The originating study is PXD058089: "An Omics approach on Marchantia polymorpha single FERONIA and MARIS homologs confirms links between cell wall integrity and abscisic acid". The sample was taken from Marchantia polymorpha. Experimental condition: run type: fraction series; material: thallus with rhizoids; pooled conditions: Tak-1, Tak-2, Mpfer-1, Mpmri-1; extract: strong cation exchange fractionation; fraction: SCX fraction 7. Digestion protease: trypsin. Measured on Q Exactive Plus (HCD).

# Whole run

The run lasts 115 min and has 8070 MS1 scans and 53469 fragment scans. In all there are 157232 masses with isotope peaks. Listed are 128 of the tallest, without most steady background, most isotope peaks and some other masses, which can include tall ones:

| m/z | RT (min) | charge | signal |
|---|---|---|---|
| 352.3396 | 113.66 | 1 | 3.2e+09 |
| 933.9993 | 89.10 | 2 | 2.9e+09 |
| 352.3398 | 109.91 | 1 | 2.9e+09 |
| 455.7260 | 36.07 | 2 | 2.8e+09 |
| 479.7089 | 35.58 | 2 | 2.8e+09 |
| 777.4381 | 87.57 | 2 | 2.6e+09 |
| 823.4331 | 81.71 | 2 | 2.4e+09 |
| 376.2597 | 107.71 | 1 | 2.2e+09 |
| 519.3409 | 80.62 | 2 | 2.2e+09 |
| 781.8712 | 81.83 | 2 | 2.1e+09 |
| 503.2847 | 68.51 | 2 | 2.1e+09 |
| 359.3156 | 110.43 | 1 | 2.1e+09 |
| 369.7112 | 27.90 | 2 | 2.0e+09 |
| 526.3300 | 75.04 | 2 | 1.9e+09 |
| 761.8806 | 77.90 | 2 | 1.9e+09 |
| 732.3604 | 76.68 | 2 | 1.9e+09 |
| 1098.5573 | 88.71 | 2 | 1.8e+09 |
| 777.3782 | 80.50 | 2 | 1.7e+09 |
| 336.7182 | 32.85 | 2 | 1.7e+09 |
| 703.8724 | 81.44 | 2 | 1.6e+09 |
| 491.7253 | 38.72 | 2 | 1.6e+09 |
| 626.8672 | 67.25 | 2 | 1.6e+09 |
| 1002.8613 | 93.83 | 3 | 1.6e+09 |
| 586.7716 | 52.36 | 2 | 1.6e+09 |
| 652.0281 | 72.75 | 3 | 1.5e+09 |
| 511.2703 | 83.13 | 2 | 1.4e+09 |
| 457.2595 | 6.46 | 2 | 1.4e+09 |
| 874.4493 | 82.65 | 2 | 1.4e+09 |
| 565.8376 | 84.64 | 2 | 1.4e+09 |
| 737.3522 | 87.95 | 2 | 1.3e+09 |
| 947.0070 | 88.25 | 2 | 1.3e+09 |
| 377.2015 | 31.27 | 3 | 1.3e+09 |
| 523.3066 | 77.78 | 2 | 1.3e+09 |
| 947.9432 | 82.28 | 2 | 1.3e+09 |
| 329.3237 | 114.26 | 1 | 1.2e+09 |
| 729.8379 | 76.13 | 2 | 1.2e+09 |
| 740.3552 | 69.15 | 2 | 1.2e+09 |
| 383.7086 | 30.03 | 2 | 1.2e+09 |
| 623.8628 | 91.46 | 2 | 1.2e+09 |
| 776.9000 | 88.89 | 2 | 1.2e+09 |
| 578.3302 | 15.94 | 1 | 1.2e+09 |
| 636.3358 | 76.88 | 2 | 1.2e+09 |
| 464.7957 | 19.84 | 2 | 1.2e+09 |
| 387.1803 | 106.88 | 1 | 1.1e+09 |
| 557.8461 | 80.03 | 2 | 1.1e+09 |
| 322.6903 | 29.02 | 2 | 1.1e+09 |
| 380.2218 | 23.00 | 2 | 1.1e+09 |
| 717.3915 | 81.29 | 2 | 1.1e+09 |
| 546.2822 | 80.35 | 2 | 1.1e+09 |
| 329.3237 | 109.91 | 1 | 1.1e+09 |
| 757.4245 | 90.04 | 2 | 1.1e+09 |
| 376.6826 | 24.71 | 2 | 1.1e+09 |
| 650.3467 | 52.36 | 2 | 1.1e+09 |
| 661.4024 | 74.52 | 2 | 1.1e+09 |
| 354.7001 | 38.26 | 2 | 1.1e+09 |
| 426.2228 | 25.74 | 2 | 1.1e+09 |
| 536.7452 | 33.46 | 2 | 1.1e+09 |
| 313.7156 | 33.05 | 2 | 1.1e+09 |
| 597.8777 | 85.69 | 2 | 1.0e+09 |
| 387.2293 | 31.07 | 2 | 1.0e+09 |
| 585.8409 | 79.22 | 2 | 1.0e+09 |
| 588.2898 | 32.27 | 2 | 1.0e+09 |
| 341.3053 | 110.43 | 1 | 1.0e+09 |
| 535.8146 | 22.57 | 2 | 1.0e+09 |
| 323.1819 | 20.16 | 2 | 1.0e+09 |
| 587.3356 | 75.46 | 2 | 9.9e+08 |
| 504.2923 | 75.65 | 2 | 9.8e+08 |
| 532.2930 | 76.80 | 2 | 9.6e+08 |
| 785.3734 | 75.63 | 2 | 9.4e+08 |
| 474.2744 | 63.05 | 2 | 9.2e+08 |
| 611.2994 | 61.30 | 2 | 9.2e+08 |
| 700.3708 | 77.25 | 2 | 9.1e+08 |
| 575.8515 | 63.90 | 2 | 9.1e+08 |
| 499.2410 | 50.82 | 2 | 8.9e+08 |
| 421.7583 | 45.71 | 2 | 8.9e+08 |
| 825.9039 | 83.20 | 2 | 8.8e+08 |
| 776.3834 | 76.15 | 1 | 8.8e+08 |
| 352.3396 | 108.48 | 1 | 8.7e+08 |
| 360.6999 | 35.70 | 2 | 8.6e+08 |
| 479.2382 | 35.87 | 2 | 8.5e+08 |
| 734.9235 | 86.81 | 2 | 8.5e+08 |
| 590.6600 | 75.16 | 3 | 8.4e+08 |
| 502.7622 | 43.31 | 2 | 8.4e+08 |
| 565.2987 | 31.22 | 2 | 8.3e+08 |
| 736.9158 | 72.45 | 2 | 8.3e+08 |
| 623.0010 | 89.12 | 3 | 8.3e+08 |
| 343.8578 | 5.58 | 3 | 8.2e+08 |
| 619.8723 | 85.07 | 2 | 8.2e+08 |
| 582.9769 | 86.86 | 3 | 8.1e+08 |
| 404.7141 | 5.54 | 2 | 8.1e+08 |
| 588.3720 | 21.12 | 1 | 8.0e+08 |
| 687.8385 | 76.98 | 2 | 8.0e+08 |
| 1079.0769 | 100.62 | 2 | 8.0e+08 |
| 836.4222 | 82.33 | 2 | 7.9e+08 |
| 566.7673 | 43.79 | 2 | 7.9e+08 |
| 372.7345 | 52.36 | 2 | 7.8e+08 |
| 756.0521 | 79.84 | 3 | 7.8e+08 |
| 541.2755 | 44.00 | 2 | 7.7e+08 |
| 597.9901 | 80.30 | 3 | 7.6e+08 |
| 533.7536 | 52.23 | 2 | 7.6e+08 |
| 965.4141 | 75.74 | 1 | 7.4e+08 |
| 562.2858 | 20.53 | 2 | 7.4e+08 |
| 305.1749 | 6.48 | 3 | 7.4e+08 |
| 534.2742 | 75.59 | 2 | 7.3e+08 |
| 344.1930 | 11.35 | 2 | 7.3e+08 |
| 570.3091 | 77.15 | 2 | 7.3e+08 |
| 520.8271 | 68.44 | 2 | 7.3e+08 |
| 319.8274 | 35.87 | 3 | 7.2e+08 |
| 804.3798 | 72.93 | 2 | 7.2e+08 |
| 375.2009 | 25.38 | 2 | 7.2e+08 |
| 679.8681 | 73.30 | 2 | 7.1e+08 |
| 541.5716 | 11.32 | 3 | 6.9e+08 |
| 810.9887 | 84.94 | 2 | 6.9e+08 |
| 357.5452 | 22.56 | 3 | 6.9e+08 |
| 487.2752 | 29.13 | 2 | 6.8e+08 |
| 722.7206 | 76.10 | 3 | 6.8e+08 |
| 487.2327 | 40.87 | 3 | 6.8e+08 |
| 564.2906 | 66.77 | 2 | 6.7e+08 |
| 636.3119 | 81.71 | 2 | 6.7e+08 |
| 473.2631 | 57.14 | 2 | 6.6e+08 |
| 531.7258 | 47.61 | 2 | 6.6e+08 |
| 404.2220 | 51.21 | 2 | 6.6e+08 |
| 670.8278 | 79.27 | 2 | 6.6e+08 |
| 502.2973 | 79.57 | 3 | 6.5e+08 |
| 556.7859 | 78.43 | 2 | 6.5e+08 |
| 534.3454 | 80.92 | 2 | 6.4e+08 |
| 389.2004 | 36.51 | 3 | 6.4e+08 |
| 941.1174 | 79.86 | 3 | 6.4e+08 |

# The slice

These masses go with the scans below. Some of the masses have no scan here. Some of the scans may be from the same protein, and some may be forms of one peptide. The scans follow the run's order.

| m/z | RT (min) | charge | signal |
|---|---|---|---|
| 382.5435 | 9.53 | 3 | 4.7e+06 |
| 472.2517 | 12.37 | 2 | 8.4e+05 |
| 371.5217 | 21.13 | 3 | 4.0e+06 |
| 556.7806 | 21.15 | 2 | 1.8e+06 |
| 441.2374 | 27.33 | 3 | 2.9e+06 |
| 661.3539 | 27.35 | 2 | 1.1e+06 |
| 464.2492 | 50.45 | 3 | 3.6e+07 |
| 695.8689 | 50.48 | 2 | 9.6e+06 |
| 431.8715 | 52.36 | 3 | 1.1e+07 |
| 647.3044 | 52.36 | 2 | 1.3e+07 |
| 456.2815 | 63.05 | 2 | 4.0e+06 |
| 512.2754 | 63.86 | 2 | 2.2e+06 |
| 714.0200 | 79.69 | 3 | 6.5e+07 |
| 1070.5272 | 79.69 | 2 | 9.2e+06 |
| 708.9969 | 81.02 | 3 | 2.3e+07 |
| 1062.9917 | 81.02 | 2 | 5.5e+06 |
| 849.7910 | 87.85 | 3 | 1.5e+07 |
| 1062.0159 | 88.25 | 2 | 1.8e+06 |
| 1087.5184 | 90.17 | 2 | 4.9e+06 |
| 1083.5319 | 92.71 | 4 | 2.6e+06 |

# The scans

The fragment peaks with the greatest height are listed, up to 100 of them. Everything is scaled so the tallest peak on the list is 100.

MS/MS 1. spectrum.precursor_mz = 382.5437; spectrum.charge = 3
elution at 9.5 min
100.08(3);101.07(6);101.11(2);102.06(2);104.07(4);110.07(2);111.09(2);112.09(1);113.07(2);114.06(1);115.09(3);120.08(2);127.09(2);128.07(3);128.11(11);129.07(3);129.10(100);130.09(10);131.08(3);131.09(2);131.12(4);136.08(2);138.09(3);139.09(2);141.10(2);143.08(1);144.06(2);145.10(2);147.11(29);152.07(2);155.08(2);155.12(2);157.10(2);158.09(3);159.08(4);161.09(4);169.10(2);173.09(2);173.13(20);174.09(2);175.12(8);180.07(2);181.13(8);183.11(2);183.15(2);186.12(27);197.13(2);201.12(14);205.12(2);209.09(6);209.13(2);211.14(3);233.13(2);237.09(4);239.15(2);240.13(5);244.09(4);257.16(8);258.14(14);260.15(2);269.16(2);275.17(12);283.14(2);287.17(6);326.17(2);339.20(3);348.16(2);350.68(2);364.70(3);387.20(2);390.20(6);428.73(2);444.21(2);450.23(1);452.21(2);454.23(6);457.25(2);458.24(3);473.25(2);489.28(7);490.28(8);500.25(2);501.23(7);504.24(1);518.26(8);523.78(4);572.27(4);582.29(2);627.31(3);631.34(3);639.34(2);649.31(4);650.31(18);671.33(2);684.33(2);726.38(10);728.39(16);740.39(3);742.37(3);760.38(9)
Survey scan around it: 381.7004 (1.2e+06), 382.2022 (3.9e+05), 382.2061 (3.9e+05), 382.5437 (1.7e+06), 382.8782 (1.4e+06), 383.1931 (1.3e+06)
What each peak is: none made
Assignment: not identified

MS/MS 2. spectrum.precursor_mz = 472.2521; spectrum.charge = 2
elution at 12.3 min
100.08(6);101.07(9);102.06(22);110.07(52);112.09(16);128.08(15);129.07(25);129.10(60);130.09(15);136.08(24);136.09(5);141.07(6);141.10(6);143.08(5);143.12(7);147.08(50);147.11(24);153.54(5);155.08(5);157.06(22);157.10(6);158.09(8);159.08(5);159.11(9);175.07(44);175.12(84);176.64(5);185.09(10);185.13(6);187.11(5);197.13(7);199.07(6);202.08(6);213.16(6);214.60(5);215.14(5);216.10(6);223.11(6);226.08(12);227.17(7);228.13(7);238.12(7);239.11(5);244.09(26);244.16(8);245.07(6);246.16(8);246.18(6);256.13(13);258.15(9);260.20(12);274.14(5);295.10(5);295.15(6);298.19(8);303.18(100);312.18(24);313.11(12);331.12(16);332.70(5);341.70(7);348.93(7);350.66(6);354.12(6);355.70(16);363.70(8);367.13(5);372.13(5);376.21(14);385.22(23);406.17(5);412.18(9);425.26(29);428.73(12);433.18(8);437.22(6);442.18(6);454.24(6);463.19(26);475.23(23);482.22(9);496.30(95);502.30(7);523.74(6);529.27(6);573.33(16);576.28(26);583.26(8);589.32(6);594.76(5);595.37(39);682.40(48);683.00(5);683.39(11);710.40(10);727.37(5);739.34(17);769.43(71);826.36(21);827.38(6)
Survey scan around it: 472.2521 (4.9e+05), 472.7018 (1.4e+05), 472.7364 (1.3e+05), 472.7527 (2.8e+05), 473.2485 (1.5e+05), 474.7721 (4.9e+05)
What each peak is: 175.12 -> y1+; 312.18 -> y2+; 425.26 -> y3+; 496.30 -> y4+; 595.37 -> y5+; 298.19 -> y5++; 682.40 -> y6+; 341.70 -> y6++; 769.43 -> y7+; 385.22 -> y7++; 428.73 -> y8++; 175.07 -> b2+; 158.09 -> y1-NH3+; 295.15 -> y2-NH3+; 332.70 -> y6-H2O++; 376.21 -> y7-H2O++; 157.06 -> b2-H2O+; 244.09 -> b3-H2O+; 331.12 -> b4-H2O+; 147.08 -> a2+; 159.11 -> int SV-CO; 185.13 -> int AL; 187.11 -> int SV; 256.13 -> int SSV-H2O; 258.15 -> int SVA; 274.14 -> int SSV; 110.07 -> immonium H; 112.09 -> immonium R-NH3
Assignment: SSSSVALHR, probability 0.99
Protein: 26S proteasome regulatory subunit 6B homolog (AXG93_3310s1180, A0A176W110)

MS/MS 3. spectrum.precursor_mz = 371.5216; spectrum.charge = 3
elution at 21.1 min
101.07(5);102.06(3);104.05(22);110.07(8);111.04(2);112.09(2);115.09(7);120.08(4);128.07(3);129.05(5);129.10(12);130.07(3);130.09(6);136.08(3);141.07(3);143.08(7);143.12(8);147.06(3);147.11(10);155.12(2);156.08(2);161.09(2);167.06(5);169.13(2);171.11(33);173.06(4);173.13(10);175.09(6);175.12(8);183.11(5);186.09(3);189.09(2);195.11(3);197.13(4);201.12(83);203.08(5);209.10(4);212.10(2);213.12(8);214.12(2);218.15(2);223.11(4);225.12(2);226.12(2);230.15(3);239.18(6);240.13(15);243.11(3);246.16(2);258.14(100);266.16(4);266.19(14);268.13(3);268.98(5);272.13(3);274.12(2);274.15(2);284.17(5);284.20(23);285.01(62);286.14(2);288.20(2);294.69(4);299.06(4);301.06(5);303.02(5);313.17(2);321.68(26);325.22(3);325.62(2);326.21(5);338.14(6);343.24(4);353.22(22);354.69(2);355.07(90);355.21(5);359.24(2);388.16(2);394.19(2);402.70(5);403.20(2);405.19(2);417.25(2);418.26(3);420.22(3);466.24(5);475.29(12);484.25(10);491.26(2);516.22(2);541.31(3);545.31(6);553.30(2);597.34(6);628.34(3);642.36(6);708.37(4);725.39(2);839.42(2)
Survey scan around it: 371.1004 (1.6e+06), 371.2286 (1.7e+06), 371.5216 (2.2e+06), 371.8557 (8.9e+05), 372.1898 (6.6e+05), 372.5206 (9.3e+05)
What each peak is: 147.11 -> y1+; 284.17 -> y2+; 355.21 -> y3+; 484.25 -> y4+; 597.34 -> y5+; 725.39 -> y6+; 839.42 -> y7+; 420.22 -> y7++; 491.26 -> y9++; 203.08 -> b2+; 274.12 -> b3+; 388.16 -> b4+; 516.22 -> b5+; 129.10 -> y1-H2O+; 130.09 -> y1-NH3+; 266.16 -> y2-H2O+; 466.24 -> y4-H2O+; 708.37 -> y6-NH3+; 354.69 -> y6-NH3++; 175.09 -> a2+; 101.07 -> immonium Q; 102.06 -> immonium E; 104.05 -> immonium M; 110.07 -> immonium H
Assignment: MAANQLEAHK, probability 0.90
Protein: Haloacid dehalogenase-like hydrolase domain-containing protein Sgpp (AXG93_150s1080, A0A176WD13)

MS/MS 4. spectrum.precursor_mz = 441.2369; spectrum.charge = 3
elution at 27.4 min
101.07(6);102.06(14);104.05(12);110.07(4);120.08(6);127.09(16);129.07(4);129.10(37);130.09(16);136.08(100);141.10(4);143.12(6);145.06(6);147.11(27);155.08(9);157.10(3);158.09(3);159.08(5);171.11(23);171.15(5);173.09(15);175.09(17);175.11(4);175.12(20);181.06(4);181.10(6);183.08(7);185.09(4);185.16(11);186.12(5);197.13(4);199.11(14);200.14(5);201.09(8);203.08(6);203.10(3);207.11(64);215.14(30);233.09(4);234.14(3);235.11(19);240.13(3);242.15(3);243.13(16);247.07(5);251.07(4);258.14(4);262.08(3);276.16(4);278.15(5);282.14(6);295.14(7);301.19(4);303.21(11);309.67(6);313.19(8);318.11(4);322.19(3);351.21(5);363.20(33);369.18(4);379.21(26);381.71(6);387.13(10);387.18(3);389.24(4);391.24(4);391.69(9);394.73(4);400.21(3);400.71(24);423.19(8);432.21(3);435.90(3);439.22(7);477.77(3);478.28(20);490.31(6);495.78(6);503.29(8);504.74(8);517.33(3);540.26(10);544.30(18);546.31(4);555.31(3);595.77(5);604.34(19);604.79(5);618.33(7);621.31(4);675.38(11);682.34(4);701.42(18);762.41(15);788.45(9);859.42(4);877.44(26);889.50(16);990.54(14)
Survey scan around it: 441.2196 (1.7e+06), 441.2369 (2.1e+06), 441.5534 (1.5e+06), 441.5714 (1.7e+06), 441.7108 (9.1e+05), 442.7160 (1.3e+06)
What each peak is: 147.11 -> y1+; 276.16 -> y2+; 389.24 -> y3+; 517.33 -> y4+; 701.42 -> y6+; 351.21 -> y6++; 788.45 -> y7+; 394.73 -> y7++; 889.50 -> y8+; 990.54 -> y9+; 495.78 -> y9++; 544.30 -> y10++; 363.20 -> y10+++; 235.11 -> b2+; 129.10 -> y1-H2O+; 130.09 -> y1-NH3+; 258.14 -> y2-H2O+; 207.11 -> a2+; 313.19 -> int PSK; 555.31 -> int PSKIE; 102.06 -> immonium E; 136.08 -> immonium Y
Assignment: YAPTTSPSKIEK, probability 0.99
Protein: Glutathione peroxidase (Mp_4g02140, A0AAF6B5F2)

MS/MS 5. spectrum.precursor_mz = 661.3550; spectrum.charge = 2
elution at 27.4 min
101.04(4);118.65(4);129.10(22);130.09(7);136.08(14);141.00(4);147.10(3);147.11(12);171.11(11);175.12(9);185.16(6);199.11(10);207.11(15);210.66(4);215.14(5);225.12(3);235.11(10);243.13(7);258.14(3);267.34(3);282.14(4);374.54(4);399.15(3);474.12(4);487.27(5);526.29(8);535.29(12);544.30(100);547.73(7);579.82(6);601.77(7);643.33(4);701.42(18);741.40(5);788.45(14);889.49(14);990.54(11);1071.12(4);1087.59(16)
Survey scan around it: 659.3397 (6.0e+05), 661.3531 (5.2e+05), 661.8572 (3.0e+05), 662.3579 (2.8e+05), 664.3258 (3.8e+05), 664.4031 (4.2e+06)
The same neutral mass as scan 4, in a different charge state and at about the same time. Shared peaks include that scan's b2+, y1+, y6+, y7+, y8+, y9+ and y10++.
What each peak is: 147.11 -> y1+; 701.42 -> y6+; 788.45 -> y7+; 889.49 -> y8+; 990.54 -> y9+; 1087.59 -> y10+; 544.30 -> y10++; 579.82 -> y11++; 235.11 -> b2+; 129.10 -> y1-H2O+; 130.09 -> y1-NH3+; 258.14 -> y2-H2O+; 535.29 -> y10-H2O++; 207.11 -> a2+; 171.11 -> int PT-CO; 199.11 -> int PT; 215.14 -> int IE-CO; 225.12 -> int IE-H2O; 243.13 -> int IE; 136.08 -> immonium Y
Assignment: YAPTTSPSKIEK, probability 0.99
Protein: Glutathione peroxidase (Mp_4g02140, A0AAF6B5F2)

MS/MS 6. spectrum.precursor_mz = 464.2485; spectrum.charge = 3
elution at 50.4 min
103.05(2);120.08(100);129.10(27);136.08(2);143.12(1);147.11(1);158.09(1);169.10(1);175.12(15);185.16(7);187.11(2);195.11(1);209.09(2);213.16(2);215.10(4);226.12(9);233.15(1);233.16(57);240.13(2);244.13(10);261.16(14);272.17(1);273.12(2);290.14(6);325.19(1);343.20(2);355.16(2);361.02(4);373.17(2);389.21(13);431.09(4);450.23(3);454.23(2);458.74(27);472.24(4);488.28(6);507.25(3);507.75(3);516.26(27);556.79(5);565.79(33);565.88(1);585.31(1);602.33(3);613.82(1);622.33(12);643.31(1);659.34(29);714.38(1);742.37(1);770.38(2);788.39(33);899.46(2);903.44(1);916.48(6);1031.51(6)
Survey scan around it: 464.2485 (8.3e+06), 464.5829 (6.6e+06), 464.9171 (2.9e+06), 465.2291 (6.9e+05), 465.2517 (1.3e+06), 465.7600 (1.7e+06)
What each peak is: 175.12 -> y1+; 290.14 -> y2+; 389.21 -> y3+; 195.11 -> y3++; 488.28 -> y4+; 602.33 -> y5+; 659.34 -> y6+; 788.39 -> y7+; 916.48 -> y8+; 458.74 -> y8++; 1031.51 -> y9+; 516.26 -> y9++; 565.79 -> y10++; 622.33 -> y11++; 261.16 -> b2+; 158.09 -> y1-NH3+; 273.12 -> y2-NH3+; 770.38 -> y7-H2O+; 899.46 -> y8-NH3+; 450.23 -> y8-NH3++; 507.25 -> y9-H2O++; 507.75 -> y9-NH3++; 556.79 -> y10-H2O++; 613.82 -> y11-NH3++; 714.38 -> b6-H2O+; 233.16 -> a2+; 185.16 -> int LV-CO; 187.11 -> int VD-CO; 213.16 -> int LV; 215.10 -> int VD; 244.13 -> int DK; 343.20 -> int VDK; 355.16 -> int DKE-H2O; 373.17 -> int DKE; 472.24 -> int VDKE; 120.08 -> immonium F
Assignment: FLVDKEGNVVDR, probability 0.99
Protein: Glutathione peroxidase (Mp_4g02140, A0AAF6B5F2)

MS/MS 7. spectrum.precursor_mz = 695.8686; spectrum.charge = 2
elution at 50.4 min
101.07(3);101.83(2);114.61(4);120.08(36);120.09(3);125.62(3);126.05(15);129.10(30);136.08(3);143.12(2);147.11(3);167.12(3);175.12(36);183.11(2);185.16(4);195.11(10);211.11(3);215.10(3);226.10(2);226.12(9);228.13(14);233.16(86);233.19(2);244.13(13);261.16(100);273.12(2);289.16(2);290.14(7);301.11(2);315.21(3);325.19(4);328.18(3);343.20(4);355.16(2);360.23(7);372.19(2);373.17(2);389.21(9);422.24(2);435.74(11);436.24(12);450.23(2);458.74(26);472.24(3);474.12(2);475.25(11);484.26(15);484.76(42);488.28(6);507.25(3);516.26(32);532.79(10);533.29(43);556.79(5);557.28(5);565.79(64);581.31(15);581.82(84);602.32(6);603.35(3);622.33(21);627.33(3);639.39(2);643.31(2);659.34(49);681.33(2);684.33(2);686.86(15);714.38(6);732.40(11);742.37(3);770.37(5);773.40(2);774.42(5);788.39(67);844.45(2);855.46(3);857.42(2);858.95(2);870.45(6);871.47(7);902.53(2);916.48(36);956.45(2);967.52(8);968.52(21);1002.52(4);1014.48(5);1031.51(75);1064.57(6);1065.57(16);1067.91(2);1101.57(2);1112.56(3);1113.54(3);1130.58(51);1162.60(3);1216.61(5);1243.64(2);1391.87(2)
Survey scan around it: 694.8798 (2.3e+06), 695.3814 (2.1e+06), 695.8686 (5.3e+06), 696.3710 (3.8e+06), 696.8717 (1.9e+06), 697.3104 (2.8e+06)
Same neutral mass as scan 6, in a different charge state and at about the same time. The peaks in common include that scan's y6+, y7+, y8+, y8++, y9+, y9++, y10++ and y11++.
What each peak is: 175.12 -> y1+; 290.14 -> y2+; 389.21 -> y3+; 488.28 -> y4+; 602.32 -> y5+; 659.34 -> y6+; 788.39 -> y7+; 916.48 -> y8+; 458.74 -> y8++; 1031.51 -> y9+; 516.26 -> y9++; 1130.58 -> y10+; 565.79 -> y10++; 622.33 -> y11++; 261.16 -> b2+; 360.23 -> b3+; 475.25 -> b4+; 603.35 -> b5+; 732.40 -> b6+; 1002.52 -> b9+; 1216.61 -> b11+; 273.12 -> y2-NH3+; 372.19 -> y3-NH3+; 770.37 -> y7-H2O+; 450.23 -> y8-NH3++; 1014.48 -> y9-NH3+; 507.25 -> y9-H2O++; 1112.56 -> y10-H2O+; 556.79 -> y10-H2O++; 557.28 -> y10-NH3++; 714.38 -> b6-H2O+; 233.16 -> a2+; 686.86 -> parent-H2O++; 215.10 -> int VD; 244.13 -> int DK; 301.11 -> int EGN; 328.18 -> int LVD; 343.20 -> int VDK; 355.16 -> int DKE-H2O; 373.17 -> int DKE; 472.24 -> int VDKE; 120.08 -> immonium F
Assignment: FLVDKEGNVVDR, probability 0.99
Protein: Glutathione peroxidase (Mp_4g02140, A0AAF6B5F2)

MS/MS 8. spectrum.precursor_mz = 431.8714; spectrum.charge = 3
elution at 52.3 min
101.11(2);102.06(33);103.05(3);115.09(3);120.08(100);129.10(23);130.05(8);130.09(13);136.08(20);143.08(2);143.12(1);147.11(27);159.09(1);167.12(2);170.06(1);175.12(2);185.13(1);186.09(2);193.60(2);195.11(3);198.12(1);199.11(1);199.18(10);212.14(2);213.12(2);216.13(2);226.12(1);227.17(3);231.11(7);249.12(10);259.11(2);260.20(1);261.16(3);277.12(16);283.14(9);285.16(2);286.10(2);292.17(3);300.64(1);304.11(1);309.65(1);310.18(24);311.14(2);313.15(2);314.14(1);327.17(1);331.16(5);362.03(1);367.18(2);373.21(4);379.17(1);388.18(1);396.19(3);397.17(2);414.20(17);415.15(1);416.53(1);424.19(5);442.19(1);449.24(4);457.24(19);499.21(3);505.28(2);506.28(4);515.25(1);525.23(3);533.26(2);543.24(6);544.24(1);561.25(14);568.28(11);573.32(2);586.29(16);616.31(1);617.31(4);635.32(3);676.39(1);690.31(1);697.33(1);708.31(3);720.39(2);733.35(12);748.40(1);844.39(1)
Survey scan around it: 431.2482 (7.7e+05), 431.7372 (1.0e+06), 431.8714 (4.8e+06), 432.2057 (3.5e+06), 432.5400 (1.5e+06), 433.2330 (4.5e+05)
What each peak is: 147.11 -> y1+; 310.18 -> y2+; 457.24 -> y3+; 586.29 -> y4+; 733.35 -> y5+; 367.18 -> y5++; 216.13 -> b2+; 331.16 -> b3+; 561.25 -> b5+; 708.31 -> b6+; 129.10 -> y1-H2O+; 130.09 -> y1-NH3+; 292.17 -> y2-H2O+; 568.28 -> y4-H2O+; 844.39 -> y6-H2O+; 198.12 -> b2-H2O+; 199.11 -> b2-NH3+; 313.15 -> b3-H2O+; 414.20 -> b4-H2O+; 543.24 -> b5-H2O+; 690.31 -> b6-H2O+; 101.11 -> a1+; 533.26 -> a5+; 249.12 -> int EF-CO; 259.11 -> int EF-H2O; 277.12 -> int EF; 283.14 -> int FY-CO; 286.10 -> int SDT-H2O; 304.11 -> int SDT; 311.14 -> int FY; 424.19 -> int FEF; 102.06 -> immonium E; 120.08 -> immonium F; 136.08 -> immonium Y
Assignment: KSDTEFEFYK, probability 0.99
Protein: 26S proteasome regulatory subunit 6B homolog (AXG93_3310s1180, A0A176W110)

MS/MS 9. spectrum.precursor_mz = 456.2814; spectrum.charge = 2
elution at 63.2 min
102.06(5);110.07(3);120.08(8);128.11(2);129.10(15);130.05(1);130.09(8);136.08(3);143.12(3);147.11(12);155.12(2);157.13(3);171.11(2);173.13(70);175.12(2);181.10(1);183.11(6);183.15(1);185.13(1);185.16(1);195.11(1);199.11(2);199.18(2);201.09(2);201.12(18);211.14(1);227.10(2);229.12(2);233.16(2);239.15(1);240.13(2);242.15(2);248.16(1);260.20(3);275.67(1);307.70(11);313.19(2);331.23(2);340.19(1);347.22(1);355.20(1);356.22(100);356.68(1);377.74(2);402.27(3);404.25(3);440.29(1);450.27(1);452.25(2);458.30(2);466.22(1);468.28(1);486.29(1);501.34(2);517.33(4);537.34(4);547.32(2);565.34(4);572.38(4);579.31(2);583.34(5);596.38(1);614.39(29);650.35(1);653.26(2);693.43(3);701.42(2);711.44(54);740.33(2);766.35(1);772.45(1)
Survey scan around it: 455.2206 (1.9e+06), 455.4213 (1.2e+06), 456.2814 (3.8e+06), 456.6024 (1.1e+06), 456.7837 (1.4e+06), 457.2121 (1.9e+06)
What each peak is: 147.11 -> y1+; 260.20 -> y2+; 404.25 -> y4+; 517.33 -> y5+; 614.39 -> y6+; 307.70 -> y6++; 711.44 -> y7+; 356.22 -> y7++; 201.12 -> b2+; 565.34 -> b6+; 129.10 -> y1-H2O+; 130.09 -> y1-NH3+; 596.38 -> y6-H2O+; 693.43 -> y7-H2O+; 347.22 -> y7-H2O++; 183.11 -> b2-H2O+; 547.32 -> b6-H2O+; 173.13 -> a2+; 537.34 -> a6+; 143.12 -> int LG-CO; 171.11 -> int LG; 183.15 -> int IP-CO; 195.11 -> int PP; 211.14 -> int IP; 355.20 -> int PLGS; 452.25 -> int PPLGS; 468.28 -> int PLGSL
Assignment: SIPPLGSLK, probability 0.99
Protein: Haloacid dehalogenase-like hydrolase domain-containing protein Sgpp (AXG93_150s1080, A0A176WD13)

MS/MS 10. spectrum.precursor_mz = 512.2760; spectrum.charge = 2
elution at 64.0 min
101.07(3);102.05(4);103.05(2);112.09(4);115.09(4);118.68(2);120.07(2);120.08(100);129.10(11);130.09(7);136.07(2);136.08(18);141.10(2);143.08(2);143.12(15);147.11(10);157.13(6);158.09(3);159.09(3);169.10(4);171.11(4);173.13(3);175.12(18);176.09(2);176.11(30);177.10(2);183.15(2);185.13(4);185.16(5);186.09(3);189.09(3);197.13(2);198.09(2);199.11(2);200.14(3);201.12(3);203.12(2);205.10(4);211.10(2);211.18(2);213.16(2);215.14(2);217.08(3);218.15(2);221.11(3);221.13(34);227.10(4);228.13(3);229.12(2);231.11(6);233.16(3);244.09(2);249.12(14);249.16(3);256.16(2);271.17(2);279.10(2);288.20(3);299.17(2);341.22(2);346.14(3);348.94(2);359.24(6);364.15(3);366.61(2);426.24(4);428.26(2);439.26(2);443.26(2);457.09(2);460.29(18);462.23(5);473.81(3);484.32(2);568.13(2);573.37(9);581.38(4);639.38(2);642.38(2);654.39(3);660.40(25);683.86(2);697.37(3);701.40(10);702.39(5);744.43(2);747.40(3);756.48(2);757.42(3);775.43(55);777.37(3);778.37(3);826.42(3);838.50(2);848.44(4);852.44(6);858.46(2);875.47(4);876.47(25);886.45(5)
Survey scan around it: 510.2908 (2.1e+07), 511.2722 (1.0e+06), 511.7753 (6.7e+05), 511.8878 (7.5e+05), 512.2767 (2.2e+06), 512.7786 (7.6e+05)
What each peak is: 175.12 -> y1+; 288.20 -> y2+; 359.24 -> y3+; 460.29 -> y4+; 573.37 -> y5+; 660.40 -> y6+; 775.43 -> y7+; 876.47 -> y8+; 249.12 -> b2+; 364.15 -> b3+; 158.09 -> y1-NH3+; 271.17 -> y2-NH3+; 443.26 -> y4-NH3+; 757.42 -> y7-H2O+; 858.46 -> y8-H2O+; 231.11 -> b2-H2O+; 346.14 -> b3-H2O+; 221.13 -> a2+; 157.13 -> int AL-CO; 173.13 -> int SL-CO; 185.13 -> int AL; 189.09 -> int TD-CO; 197.13 -> int LT-H2O; 201.12 -> int SL; 215.14 -> int LT; 217.08 -> int TD; 112.09 -> immonium R-NH3; 120.08 -> immonium F
Assignment: FTDSLTALR, probability 0.99
Protein: tRNA 4-demethylwyosine synthase (AdoMet-dependent) (AXG93_3218s1230, A0A176WGU0)

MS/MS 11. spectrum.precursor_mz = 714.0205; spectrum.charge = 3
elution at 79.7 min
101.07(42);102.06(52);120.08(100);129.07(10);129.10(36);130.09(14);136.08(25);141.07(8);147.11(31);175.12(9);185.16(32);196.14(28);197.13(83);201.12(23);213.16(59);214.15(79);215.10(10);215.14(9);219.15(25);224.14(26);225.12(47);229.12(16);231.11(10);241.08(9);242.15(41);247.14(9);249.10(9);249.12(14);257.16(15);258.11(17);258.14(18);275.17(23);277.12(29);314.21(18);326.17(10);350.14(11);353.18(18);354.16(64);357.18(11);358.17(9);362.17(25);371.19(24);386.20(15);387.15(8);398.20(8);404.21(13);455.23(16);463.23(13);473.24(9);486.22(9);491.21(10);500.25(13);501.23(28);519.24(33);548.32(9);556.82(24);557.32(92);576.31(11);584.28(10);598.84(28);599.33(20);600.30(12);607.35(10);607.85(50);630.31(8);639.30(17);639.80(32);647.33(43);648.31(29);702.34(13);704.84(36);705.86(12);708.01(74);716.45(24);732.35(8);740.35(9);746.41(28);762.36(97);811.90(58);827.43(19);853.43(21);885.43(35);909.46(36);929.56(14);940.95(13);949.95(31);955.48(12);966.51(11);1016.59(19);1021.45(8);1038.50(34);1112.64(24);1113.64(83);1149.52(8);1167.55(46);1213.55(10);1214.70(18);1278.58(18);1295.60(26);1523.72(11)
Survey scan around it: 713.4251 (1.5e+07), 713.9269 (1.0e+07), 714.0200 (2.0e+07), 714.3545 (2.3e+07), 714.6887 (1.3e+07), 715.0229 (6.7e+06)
What each peak is: 147.11 -> y1+; 275.17 -> y2+; 404.21 -> y3+; 519.24 -> y4+; 647.33 -> y5+; 746.41 -> y6+; 909.46 -> y7+; 455.23 -> y7++; 1038.50 -> y8+; 1167.55 -> y9+; 584.28 -> y9++; 1295.60 -> y10+; 648.31 -> y10++; 1523.72 -> y12+; 762.36 -> y12++; 811.90 -> y13++; 885.43 -> y14++; 949.95 -> y15++; 242.15 -> b2+; 371.19 -> b3+; 732.35 -> b6+; 129.10 -> y1-H2O+; 130.09 -> y1-NH3+; 257.16 -> y2-H2O+; 258.14 -> y2-NH3+; 386.20 -> y3-H2O+; 630.31 -> y5-NH3+; 1278.58 -> y10-NH3+; 639.30 -> y10-H2O++; 639.80 -> y10-NH3++; 940.95 -> y15-H2O++; 224.14 -> b2-H2O+; 225.12 -> b2-NH3+; 353.18 -> b3-H2O+; 354.16 -> b3-NH3+; 500.25 -> b4-H2O+; 501.23 -> b4-NH3+; 600.30 -> b5-NH3+; 827.43 -> b7-H2O+; 955.48 -> b8-H2O+; 101.07 -> a1+; 214.15 -> a2+; 708.01 -> parent-H2O+++; 201.12 -> int DI-CO; 215.10 -> int VD; 219.15 -> int FV-CO; 229.12 -> int DI; 247.14 -> int FV; 249.12 -> int EF-CO; 258.11 -> int QE; 277.12 -> int EF; 357.18 -> int DIQ; 362.17 -> int FVD; 387.15 -> int QEE; 486.22 -> int DIQE; 491.21 -> int EFVD; 102.06 -> immonium E; 120.08 -> immonium F; 136.08 -> immonium Y
Assignment: QLEFVDIQEEYVKDEQK, probability 0.99
Protein: 26S proteasome regulatory subunit 6B homolog (AXG93_3310s1180, A0A176W110)

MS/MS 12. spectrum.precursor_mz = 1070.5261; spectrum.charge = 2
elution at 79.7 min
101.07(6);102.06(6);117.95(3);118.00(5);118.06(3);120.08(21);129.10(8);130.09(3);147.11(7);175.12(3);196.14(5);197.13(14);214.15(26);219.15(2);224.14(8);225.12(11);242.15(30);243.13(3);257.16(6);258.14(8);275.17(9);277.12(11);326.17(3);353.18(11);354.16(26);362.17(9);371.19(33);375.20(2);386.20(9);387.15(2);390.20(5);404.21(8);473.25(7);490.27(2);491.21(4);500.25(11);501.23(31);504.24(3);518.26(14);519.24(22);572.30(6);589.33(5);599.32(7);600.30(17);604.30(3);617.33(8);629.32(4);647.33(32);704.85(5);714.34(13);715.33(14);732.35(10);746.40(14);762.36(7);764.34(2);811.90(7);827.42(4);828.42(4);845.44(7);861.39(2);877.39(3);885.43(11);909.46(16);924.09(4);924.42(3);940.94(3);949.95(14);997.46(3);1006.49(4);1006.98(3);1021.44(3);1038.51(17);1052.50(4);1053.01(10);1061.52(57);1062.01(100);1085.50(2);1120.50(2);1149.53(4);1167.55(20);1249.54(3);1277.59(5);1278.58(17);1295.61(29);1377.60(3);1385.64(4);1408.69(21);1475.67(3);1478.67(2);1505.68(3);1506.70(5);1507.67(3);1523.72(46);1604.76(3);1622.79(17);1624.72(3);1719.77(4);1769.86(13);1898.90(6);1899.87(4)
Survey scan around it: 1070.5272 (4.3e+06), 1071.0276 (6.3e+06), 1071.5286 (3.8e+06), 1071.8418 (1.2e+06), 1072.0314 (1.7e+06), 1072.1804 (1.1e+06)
The same neutral mass as scan 11, in a different charge state and at about the same time. Recurring here: that scan's y8+, y9+, y10+, y12+, y12++, y13++, y14++ and y15++.
What each peak is: 147.11 -> y1+; 275.17 -> y2+; 404.21 -> y3+; 519.24 -> y4+; 647.33 -> y5+; 746.40 -> y6+; 909.46 -> y7+; 1038.51 -> y8+; 1167.55 -> y9+; 1295.61 -> y10+; 1408.69 -> y11+; 704.85 -> y11++; 1523.72 -> y12+; 762.36 -> y12++; 1622.79 -> y13+; 811.90 -> y13++; 1769.86 -> y14+; 885.43 -> y14++; 1898.90 -> y15+; 949.95 -> y15++; 1006.49 -> y16++; 242.15 -> b2+; 371.19 -> b3+; 518.26 -> b4+; 617.33 -> b5+; 732.35 -> b6+; 845.44 -> b7+; 997.46 -> b16++; 129.10 -> y1-H2O+; 130.09 -> y1-NH3+; 257.16 -> y2-H2O+; 258.14 -> y2-NH3+; 386.20 -> y3-H2O+; 629.32 -> y5-H2O+; 1277.59 -> y10-H2O+; 1278.58 -> y10-NH3+; 1506.70 -> y12-NH3+; 940.94 -> y15-H2O++; 224.14 -> b2-H2O+; 225.12 -> b2-NH3+; 353.18 -> b3-H2O+; 354.16 -> b3-NH3+; 500.25 -> b4-H2O+; 501.23 -> b4-NH3+; 599.32 -> b5-H2O+; 600.30 -> b5-NH3+; 714.34 -> b6-H2O+; 715.33 -> b6-NH3+; 827.42 -> b7-H2O+; 828.42 -> b7-NH3+; 101.07 -> a1+; 214.15 -> a2+; 490.27 -> a4+; 589.33 -> a5+; 1061.52 -> parent-H2O++; 1062.01 -> parent-NH3++; 243.13 -> int LE; 277.12 -> int EF; 362.17 -> int FVD; 387.15 -> int QEE; 390.20 -> int LEF; 491.21 -> int EFVD; 102.06 -> immonium E; 120.08 -> immonium F
Assignment: QLEFVDIQEEYVKDEQK, probability 0.99
Protein: 26S proteasome regulatory subunit 6B homolog (AXG93_3310s1180, A0A176W110)

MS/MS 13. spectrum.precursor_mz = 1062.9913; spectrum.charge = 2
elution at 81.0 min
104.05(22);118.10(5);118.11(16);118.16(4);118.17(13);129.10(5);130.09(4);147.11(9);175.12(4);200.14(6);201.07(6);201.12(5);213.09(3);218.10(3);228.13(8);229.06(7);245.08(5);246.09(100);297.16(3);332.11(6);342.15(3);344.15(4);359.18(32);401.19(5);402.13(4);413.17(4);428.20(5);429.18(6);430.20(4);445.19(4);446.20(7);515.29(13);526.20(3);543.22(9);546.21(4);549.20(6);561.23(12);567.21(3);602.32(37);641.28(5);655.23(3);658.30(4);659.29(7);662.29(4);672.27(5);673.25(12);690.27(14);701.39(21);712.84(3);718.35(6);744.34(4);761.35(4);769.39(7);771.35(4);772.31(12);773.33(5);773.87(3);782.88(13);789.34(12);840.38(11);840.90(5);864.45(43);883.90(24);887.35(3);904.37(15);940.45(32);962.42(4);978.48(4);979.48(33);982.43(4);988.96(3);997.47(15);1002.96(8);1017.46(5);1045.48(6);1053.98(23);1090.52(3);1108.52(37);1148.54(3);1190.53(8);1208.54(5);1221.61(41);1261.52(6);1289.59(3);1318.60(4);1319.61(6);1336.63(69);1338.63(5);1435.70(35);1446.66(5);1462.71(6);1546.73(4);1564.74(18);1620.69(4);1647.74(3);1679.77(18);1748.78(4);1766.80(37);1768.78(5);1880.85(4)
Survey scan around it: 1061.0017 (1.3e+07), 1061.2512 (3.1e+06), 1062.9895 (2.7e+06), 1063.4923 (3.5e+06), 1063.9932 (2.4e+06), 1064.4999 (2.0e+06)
What each peak is: 147.11 -> y1+; 515.29 -> y4+; 602.32 -> y5+; 701.39 -> y6+; 864.45 -> y7+; 979.48 -> y8+; 1108.52 -> y9+; 1221.61 -> y10+; 1336.63 -> y11+; 1435.70 -> y12+; 718.35 -> y12++; 1564.74 -> y13+; 782.88 -> y13++; 1679.77 -> y14+; 840.38 -> y14++; 940.45 -> y16++; 997.47 -> y17++; 246.09 -> b2+; 359.18 -> b3+; 446.20 -> b4+; 561.23 -> b5+; 690.27 -> b6+; 789.34 -> b7+; 904.37 -> b8+; 1017.46 -> b9+; 1261.52 -> b11+; 1766.80 -> b15+; 883.90 -> b15++; 129.10 -> y1-H2O+; 130.09 -> y1-NH3+; 1090.52 -> y9-H2O+; 1319.61 -> y11-NH3+; 1546.73 -> y13-H2O+; 773.87 -> y13-H2O++; 988.96 -> y17-NH3++; 229.06 -> b2-NH3+; 342.15 -> b3-NH3+; 428.20 -> b4-H2O+; 429.18 -> b4-NH3+; 543.22 -> b5-H2O+; 672.27 -> b6-H2O+; 673.25 -> b6-NH3+; 772.31 -> b7-NH3+; 887.35 -> b8-NH3+; 1748.78 -> b15-H2O+; 218.10 -> a2+; 761.35 -> a7+; 1053.98 -> parent-H2O++; 200.14 -> int NL-CO; 201.12 -> int LS; 213.09 -> int PD; 228.13 -> int NL; 245.08 -> int DE; 332.11 -> int SDE; 344.15 -> int DEV; 445.19 -> int LSDE; 104.05 -> immonium M
Assignment: MNLSDEVDLEDYVSRPDK, probability 0.99
Protein: 26S proteasome regulatory subunit 6B homolog (AXG93_3310s1180, A0A176W110)

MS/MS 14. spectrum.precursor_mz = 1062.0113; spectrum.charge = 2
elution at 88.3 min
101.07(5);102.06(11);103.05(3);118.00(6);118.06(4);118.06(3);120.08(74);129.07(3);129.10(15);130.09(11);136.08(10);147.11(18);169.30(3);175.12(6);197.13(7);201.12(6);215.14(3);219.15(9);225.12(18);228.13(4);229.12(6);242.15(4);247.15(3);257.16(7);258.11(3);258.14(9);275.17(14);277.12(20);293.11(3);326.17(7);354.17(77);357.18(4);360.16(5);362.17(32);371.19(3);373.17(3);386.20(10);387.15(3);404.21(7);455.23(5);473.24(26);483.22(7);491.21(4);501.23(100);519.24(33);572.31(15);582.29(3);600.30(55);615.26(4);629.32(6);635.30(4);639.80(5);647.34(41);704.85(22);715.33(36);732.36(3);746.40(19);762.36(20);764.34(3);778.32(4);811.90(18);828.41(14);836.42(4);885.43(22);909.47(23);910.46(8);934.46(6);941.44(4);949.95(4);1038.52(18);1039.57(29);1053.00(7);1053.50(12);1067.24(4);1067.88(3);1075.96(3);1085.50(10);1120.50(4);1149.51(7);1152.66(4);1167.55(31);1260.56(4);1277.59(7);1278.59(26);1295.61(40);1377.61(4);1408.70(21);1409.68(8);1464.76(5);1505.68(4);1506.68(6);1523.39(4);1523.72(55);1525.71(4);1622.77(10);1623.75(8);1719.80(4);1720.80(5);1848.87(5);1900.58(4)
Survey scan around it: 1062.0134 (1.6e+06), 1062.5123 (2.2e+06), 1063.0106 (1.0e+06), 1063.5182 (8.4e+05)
Against scan 12, this peptide measures about 17.03 Da lighter. Shared peaks include scan 12's y11+, y11++, y12+, y12++, y13+, y13++, y14++ and y15++. Shifted by that mass: scan 12's b2+ to 225.12, b3+ to 354.17, b4+ to 501.23, b5+ to 600.30, b6+ to 715.33.
What each peak is: 147.11 -> y1+; 275.17 -> y2+; 404.21 -> y3+; 519.24 -> y4+; 647.34 -> y5+; 746.40 -> y6+; 909.47 -> y7+; 1038.52 -> y8+; 1167.55 -> y9+; 1295.61 -> y10+; 1408.70 -> y11+; 704.85 -> y11++; 1523.72 -> y12+; 762.36 -> y12++; 1622.77 -> y13+; 811.90 -> y13++; 885.43 -> y14++; 949.95 -> y15++; 225.12 -> b2+; 354.17 -> b3+; 501.23 -> b4+; 600.30 -> b5+; 715.33 -> b6+; 828.41 -> b7+; 1085.50 -> b9+; 1377.61 -> b11+; 1719.80 -> b14+; 129.10 -> y1-H2O+; 130.09 -> y1-NH3+; 257.16 -> y2-H2O+; 258.14 -> y2-NH3+; 386.20 -> y3-H2O+; 629.32 -> y5-H2O+; 1277.59 -> y10-H2O+; 1278.59 -> y10-NH3+; 639.80 -> y10-NH3++; 1506.68 -> y12-NH3+; 941.44 -> y15-NH3++; 483.22 -> b4-H2O+; 582.29 -> b5-H2O+; 197.13 -> a2+; 326.17 -> a3+; 473.24 -> a4+; 572.31 -> a5+; 1053.00 -> parent-H2O++; 1053.50 -> parent-NH3++; 201.12 -> int DI-CO; 219.15 -> int FV-CO; 229.12 -> int DI; 242.15 -> int IQ; 247.15 -> int FV; 258.11 -> int QE; 277.12 -> int EF; 293.11 -> int EY; 357.18 -> int DIQ; 362.17 -> int FVD; 371.19 -> int IQE; 373.17 -> int KDE; 387.15 -> int QEE; 491.21 -> int EFVD; 101.07 -> immonium Q; 102.06 -> immonium E; 120.08 -> immonium F; 136.08 -> immonium Y; 1720.80 -> b14+ M+1
Assignment: [Gln->pyro-Glu]-QLEFVDIQEEYVKDEQK, probability 0.99
Protein: 26S proteasome regulatory subunit 6B homolog (AXG93_3310s1180, A0A176W110)

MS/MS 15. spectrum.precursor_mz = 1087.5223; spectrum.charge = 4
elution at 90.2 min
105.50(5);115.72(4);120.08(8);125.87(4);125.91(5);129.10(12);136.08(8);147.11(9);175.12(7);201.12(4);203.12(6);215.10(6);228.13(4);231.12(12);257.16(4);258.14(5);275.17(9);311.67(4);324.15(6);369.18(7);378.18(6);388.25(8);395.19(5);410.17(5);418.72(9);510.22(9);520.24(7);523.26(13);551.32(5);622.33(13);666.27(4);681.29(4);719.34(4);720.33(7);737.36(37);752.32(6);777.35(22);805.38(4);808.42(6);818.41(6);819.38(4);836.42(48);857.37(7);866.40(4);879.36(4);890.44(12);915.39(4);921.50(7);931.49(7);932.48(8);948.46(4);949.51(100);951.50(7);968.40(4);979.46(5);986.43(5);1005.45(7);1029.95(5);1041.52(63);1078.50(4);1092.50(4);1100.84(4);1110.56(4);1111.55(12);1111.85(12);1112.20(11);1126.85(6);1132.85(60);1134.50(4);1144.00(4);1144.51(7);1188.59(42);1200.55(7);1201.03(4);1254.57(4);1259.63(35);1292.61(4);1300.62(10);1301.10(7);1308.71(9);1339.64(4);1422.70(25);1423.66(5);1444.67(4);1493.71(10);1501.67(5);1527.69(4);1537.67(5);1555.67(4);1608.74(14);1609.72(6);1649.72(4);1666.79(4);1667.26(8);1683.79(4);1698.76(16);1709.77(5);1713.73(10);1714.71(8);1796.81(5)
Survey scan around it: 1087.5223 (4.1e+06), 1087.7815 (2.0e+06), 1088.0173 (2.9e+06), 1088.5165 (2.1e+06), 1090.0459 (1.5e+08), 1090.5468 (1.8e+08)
What each peak is: 147.11 -> y1+; 275.17 -> y2+; 388.25 -> y3+; 720.33 -> y6+; 777.35 -> y7+; 890.44 -> y8+; 1005.45 -> y9+; 1501.67 -> y13+; 1713.73 -> y15+; 857.37 -> y15++; 1144.51 -> y20++; 1201.03 -> y21++; 1301.10 -> y23++; 1444.67 -> y26++; 1100.84 -> y30+++; 410.17 -> b4+; 523.26 -> b5+; 622.33 -> b6+; 311.67 -> b6++; 737.36 -> b7+; 369.18 -> b7++; 836.42 -> b8+; 418.72 -> b8++; 949.51 -> b9+; 1188.59 -> b23++; 129.10 -> y1-H2O+; 257.16 -> y2-H2O+; 258.14 -> y2-NH3+; 1134.50 -> y10-H2O+; 1292.61 -> y23-NH3++; 719.34 -> b7-H2O+; 818.41 -> b8-H2O+; 931.49 -> b9-H2O+; 932.48 -> b9-NH3+; 201.12 -> int SI; 215.10 -> int VD; 228.13 -> int IGG; 324.15 -> int PPE; 395.19 -> int PPEA; 510.22 -> int PPEAD; 136.08 -> immonium Y
Assignment: HSNALVDVLPPEADSSISLLTQ[Deamidated]SEKPDVSYM[Oxidation]DIGGC[Carbamidomethyl]DIQK selected as M+1, probability 0.80 / HSNALVDVLPPEADSSISLLTQSEKPDVSYM[Oxidation]DIGGC[Carbamidomethyl]DIQK selected as M+2, probability 0.10
The 1 Da shift has two readings: isotope or deamidation.
Protein: 26S proteasome regulatory subunit 6B homolog (AXG93_3310s1180, A0A176W110)

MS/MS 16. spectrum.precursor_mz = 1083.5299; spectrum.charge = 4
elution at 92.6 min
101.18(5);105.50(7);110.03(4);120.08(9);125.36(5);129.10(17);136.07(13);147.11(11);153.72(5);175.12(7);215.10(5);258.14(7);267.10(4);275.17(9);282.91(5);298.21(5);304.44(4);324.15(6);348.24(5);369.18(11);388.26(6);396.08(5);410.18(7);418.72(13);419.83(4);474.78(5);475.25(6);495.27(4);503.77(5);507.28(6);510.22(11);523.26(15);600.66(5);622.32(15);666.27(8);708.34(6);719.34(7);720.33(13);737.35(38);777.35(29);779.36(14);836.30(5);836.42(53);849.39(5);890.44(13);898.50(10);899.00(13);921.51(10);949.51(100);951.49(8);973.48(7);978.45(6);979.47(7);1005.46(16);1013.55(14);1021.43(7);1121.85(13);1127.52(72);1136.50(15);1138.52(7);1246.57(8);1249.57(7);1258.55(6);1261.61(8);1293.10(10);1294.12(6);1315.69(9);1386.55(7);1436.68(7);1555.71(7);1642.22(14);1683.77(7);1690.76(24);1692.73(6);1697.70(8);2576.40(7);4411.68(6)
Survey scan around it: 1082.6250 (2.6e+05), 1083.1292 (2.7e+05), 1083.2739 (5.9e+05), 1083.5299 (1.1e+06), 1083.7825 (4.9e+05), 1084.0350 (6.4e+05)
What each peak is: 147.11 -> y1+; 275.17 -> y2+; 388.26 -> y3+; 720.33 -> y6+; 777.35 -> y7+; 890.44 -> y8+; 1005.46 -> y9+; 1136.50 -> y10+; 849.39 -> y15++; 1127.52 -> y31+++; 410.18 -> b4+; 523.26 -> b5+; 622.32 -> b6+; 737.35 -> b7+; 369.18 -> b7++; 836.42 -> b8+; 418.72 -> b8++; 949.51 -> b9+; 475.25 -> b9++; 129.10 -> y1-H2O+; 258.14 -> y2-NH3+; 719.34 -> b7-H2O+; 495.27 -> a5+; 921.51 -> a9+; 215.10 -> int VD; 324.15 -> int PPE; 510.22 -> int PPEAD; 136.07 -> immonium Y
Assignment: HSNALVDVLPPEADSSISLLTQSEKPDVSYMDIGGC[Carbamidomethyl]DIQK selected as M+2, probability 0.50 / HSNALVDVLPPEADSSISLLTQ[Deamidated]SEKPDVSYMDIGGC[Carbamidomethyl]DIQK selected as M+1, probability 0.40
The 1 Da shift has two readings: isotope or deamidation.
Protein: 26S proteasome regulatory subunit 6B homolog (AXG93_3310s1180, A0A176W110)

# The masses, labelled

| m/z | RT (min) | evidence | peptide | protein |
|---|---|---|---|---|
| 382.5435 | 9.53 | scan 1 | not assigned | - |
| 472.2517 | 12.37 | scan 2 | SSSSVALHR | 26S proteasome regulatory subunit 6B homolog (A0A176W110) |
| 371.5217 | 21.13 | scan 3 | MAANQLEAHK | Haloacid dehalogenase-like hydrolase domain-containing protein Sgpp (A0A176WD13) |
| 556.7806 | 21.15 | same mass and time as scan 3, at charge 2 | MAANQLEAHK | Haloacid dehalogenase-like hydrolase domain-containing protein Sgpp (A0A176WD13) |
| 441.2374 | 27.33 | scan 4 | YAPTTSPSKIEK | Glutathione peroxidase (A0AAF6B5F2) |
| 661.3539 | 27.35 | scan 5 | YAPTTSPSKIEK | Glutathione peroxidase (A0AAF6B5F2) |
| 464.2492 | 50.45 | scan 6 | FLVDKEGNVVDR | Glutathione peroxidase (A0AAF6B5F2) |
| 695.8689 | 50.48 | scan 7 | FLVDKEGNVVDR | Glutathione peroxidase (A0AAF6B5F2) |
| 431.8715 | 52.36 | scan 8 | KSDTEFEFYK | 26S proteasome regulatory subunit 6B homolog (A0A176W110) |
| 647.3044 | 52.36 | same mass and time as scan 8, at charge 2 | KSDTEFEFYK | 26S proteasome regulatory subunit 6B homolog (A0A176W110) |
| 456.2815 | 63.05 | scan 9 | SIPPLGSLK | Haloacid dehalogenase-like hydrolase domain-containing protein Sgpp (A0A176WD13) |
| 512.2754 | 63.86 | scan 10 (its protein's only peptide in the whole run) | FTDSLTALR | tRNA 4-demethylwyosine synthase (AdoMet-dependent) (A0A176WGU0) (rests on one peptide) |
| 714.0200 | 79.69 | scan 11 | QLEFVDIQEEYVKDEQK | 26S proteasome regulatory subunit 6B homolog (A0A176W110) |
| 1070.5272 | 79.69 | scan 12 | QLEFVDIQEEYVKDEQK | 26S proteasome regulatory subunit 6B homolog (A0A176W110) |
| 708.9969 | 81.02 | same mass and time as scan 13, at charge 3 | MNLSDEVDLEDYVSRPDK | 26S proteasome regulatory subunit 6B homolog (A0A176W110) |
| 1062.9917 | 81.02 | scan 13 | MNLSDEVDLEDYVSRPDK | 26S proteasome regulatory subunit 6B homolog (A0A176W110) |
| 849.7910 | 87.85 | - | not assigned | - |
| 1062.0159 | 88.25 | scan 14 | [Gln->pyro-Glu]-QLEFVDIQEEYVKDEQK | 26S proteasome regulatory subunit 6B homolog (A0A176W110) |
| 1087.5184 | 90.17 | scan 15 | HSNALVDVLPPEADSSISLLTQ[Deamidated]SEKPDVSYM[Oxidation]DIGGC[Carbamidomethyl]DIQK selected as M+1 (uncertain) | 26S proteasome regulatory subunit 6B homolog (A0A176W110) |
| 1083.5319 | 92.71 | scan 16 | HSNALVDVLPPEADSSISLLTQSEKPDVSYMDIGGC[Carbamidomethyl]DIQK selected as M+2 (uncertain) | 26S proteasome regulatory subunit 6B homolog (A0A176W110) |

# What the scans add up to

- Scans 2, 8, 11, 12, 13, 14, 15 and 16: 5 peptides of 26S proteasome regulatory subunit 6B homolog (AXG93_3310s1180, A0A176W110). These scans cover residues 47-63, 123-171, 349-366 and 406-415 of its 415 residues.
- Scans 3 and 9: 2 peptides of Haloacid dehalogenase-like hydrolase domain-containing protein Sgpp (AXG93_150s1080, A0A176WD13). These scans cover residues 106-114 and 194-203 of its 339 residues.
- Scans 4, 5, 6 and 7: 2 peptides of Glutathione peroxidase (Mp_4g02140, A0AAF6B5F2). These scans cover residues 239-262 of its 268 residues.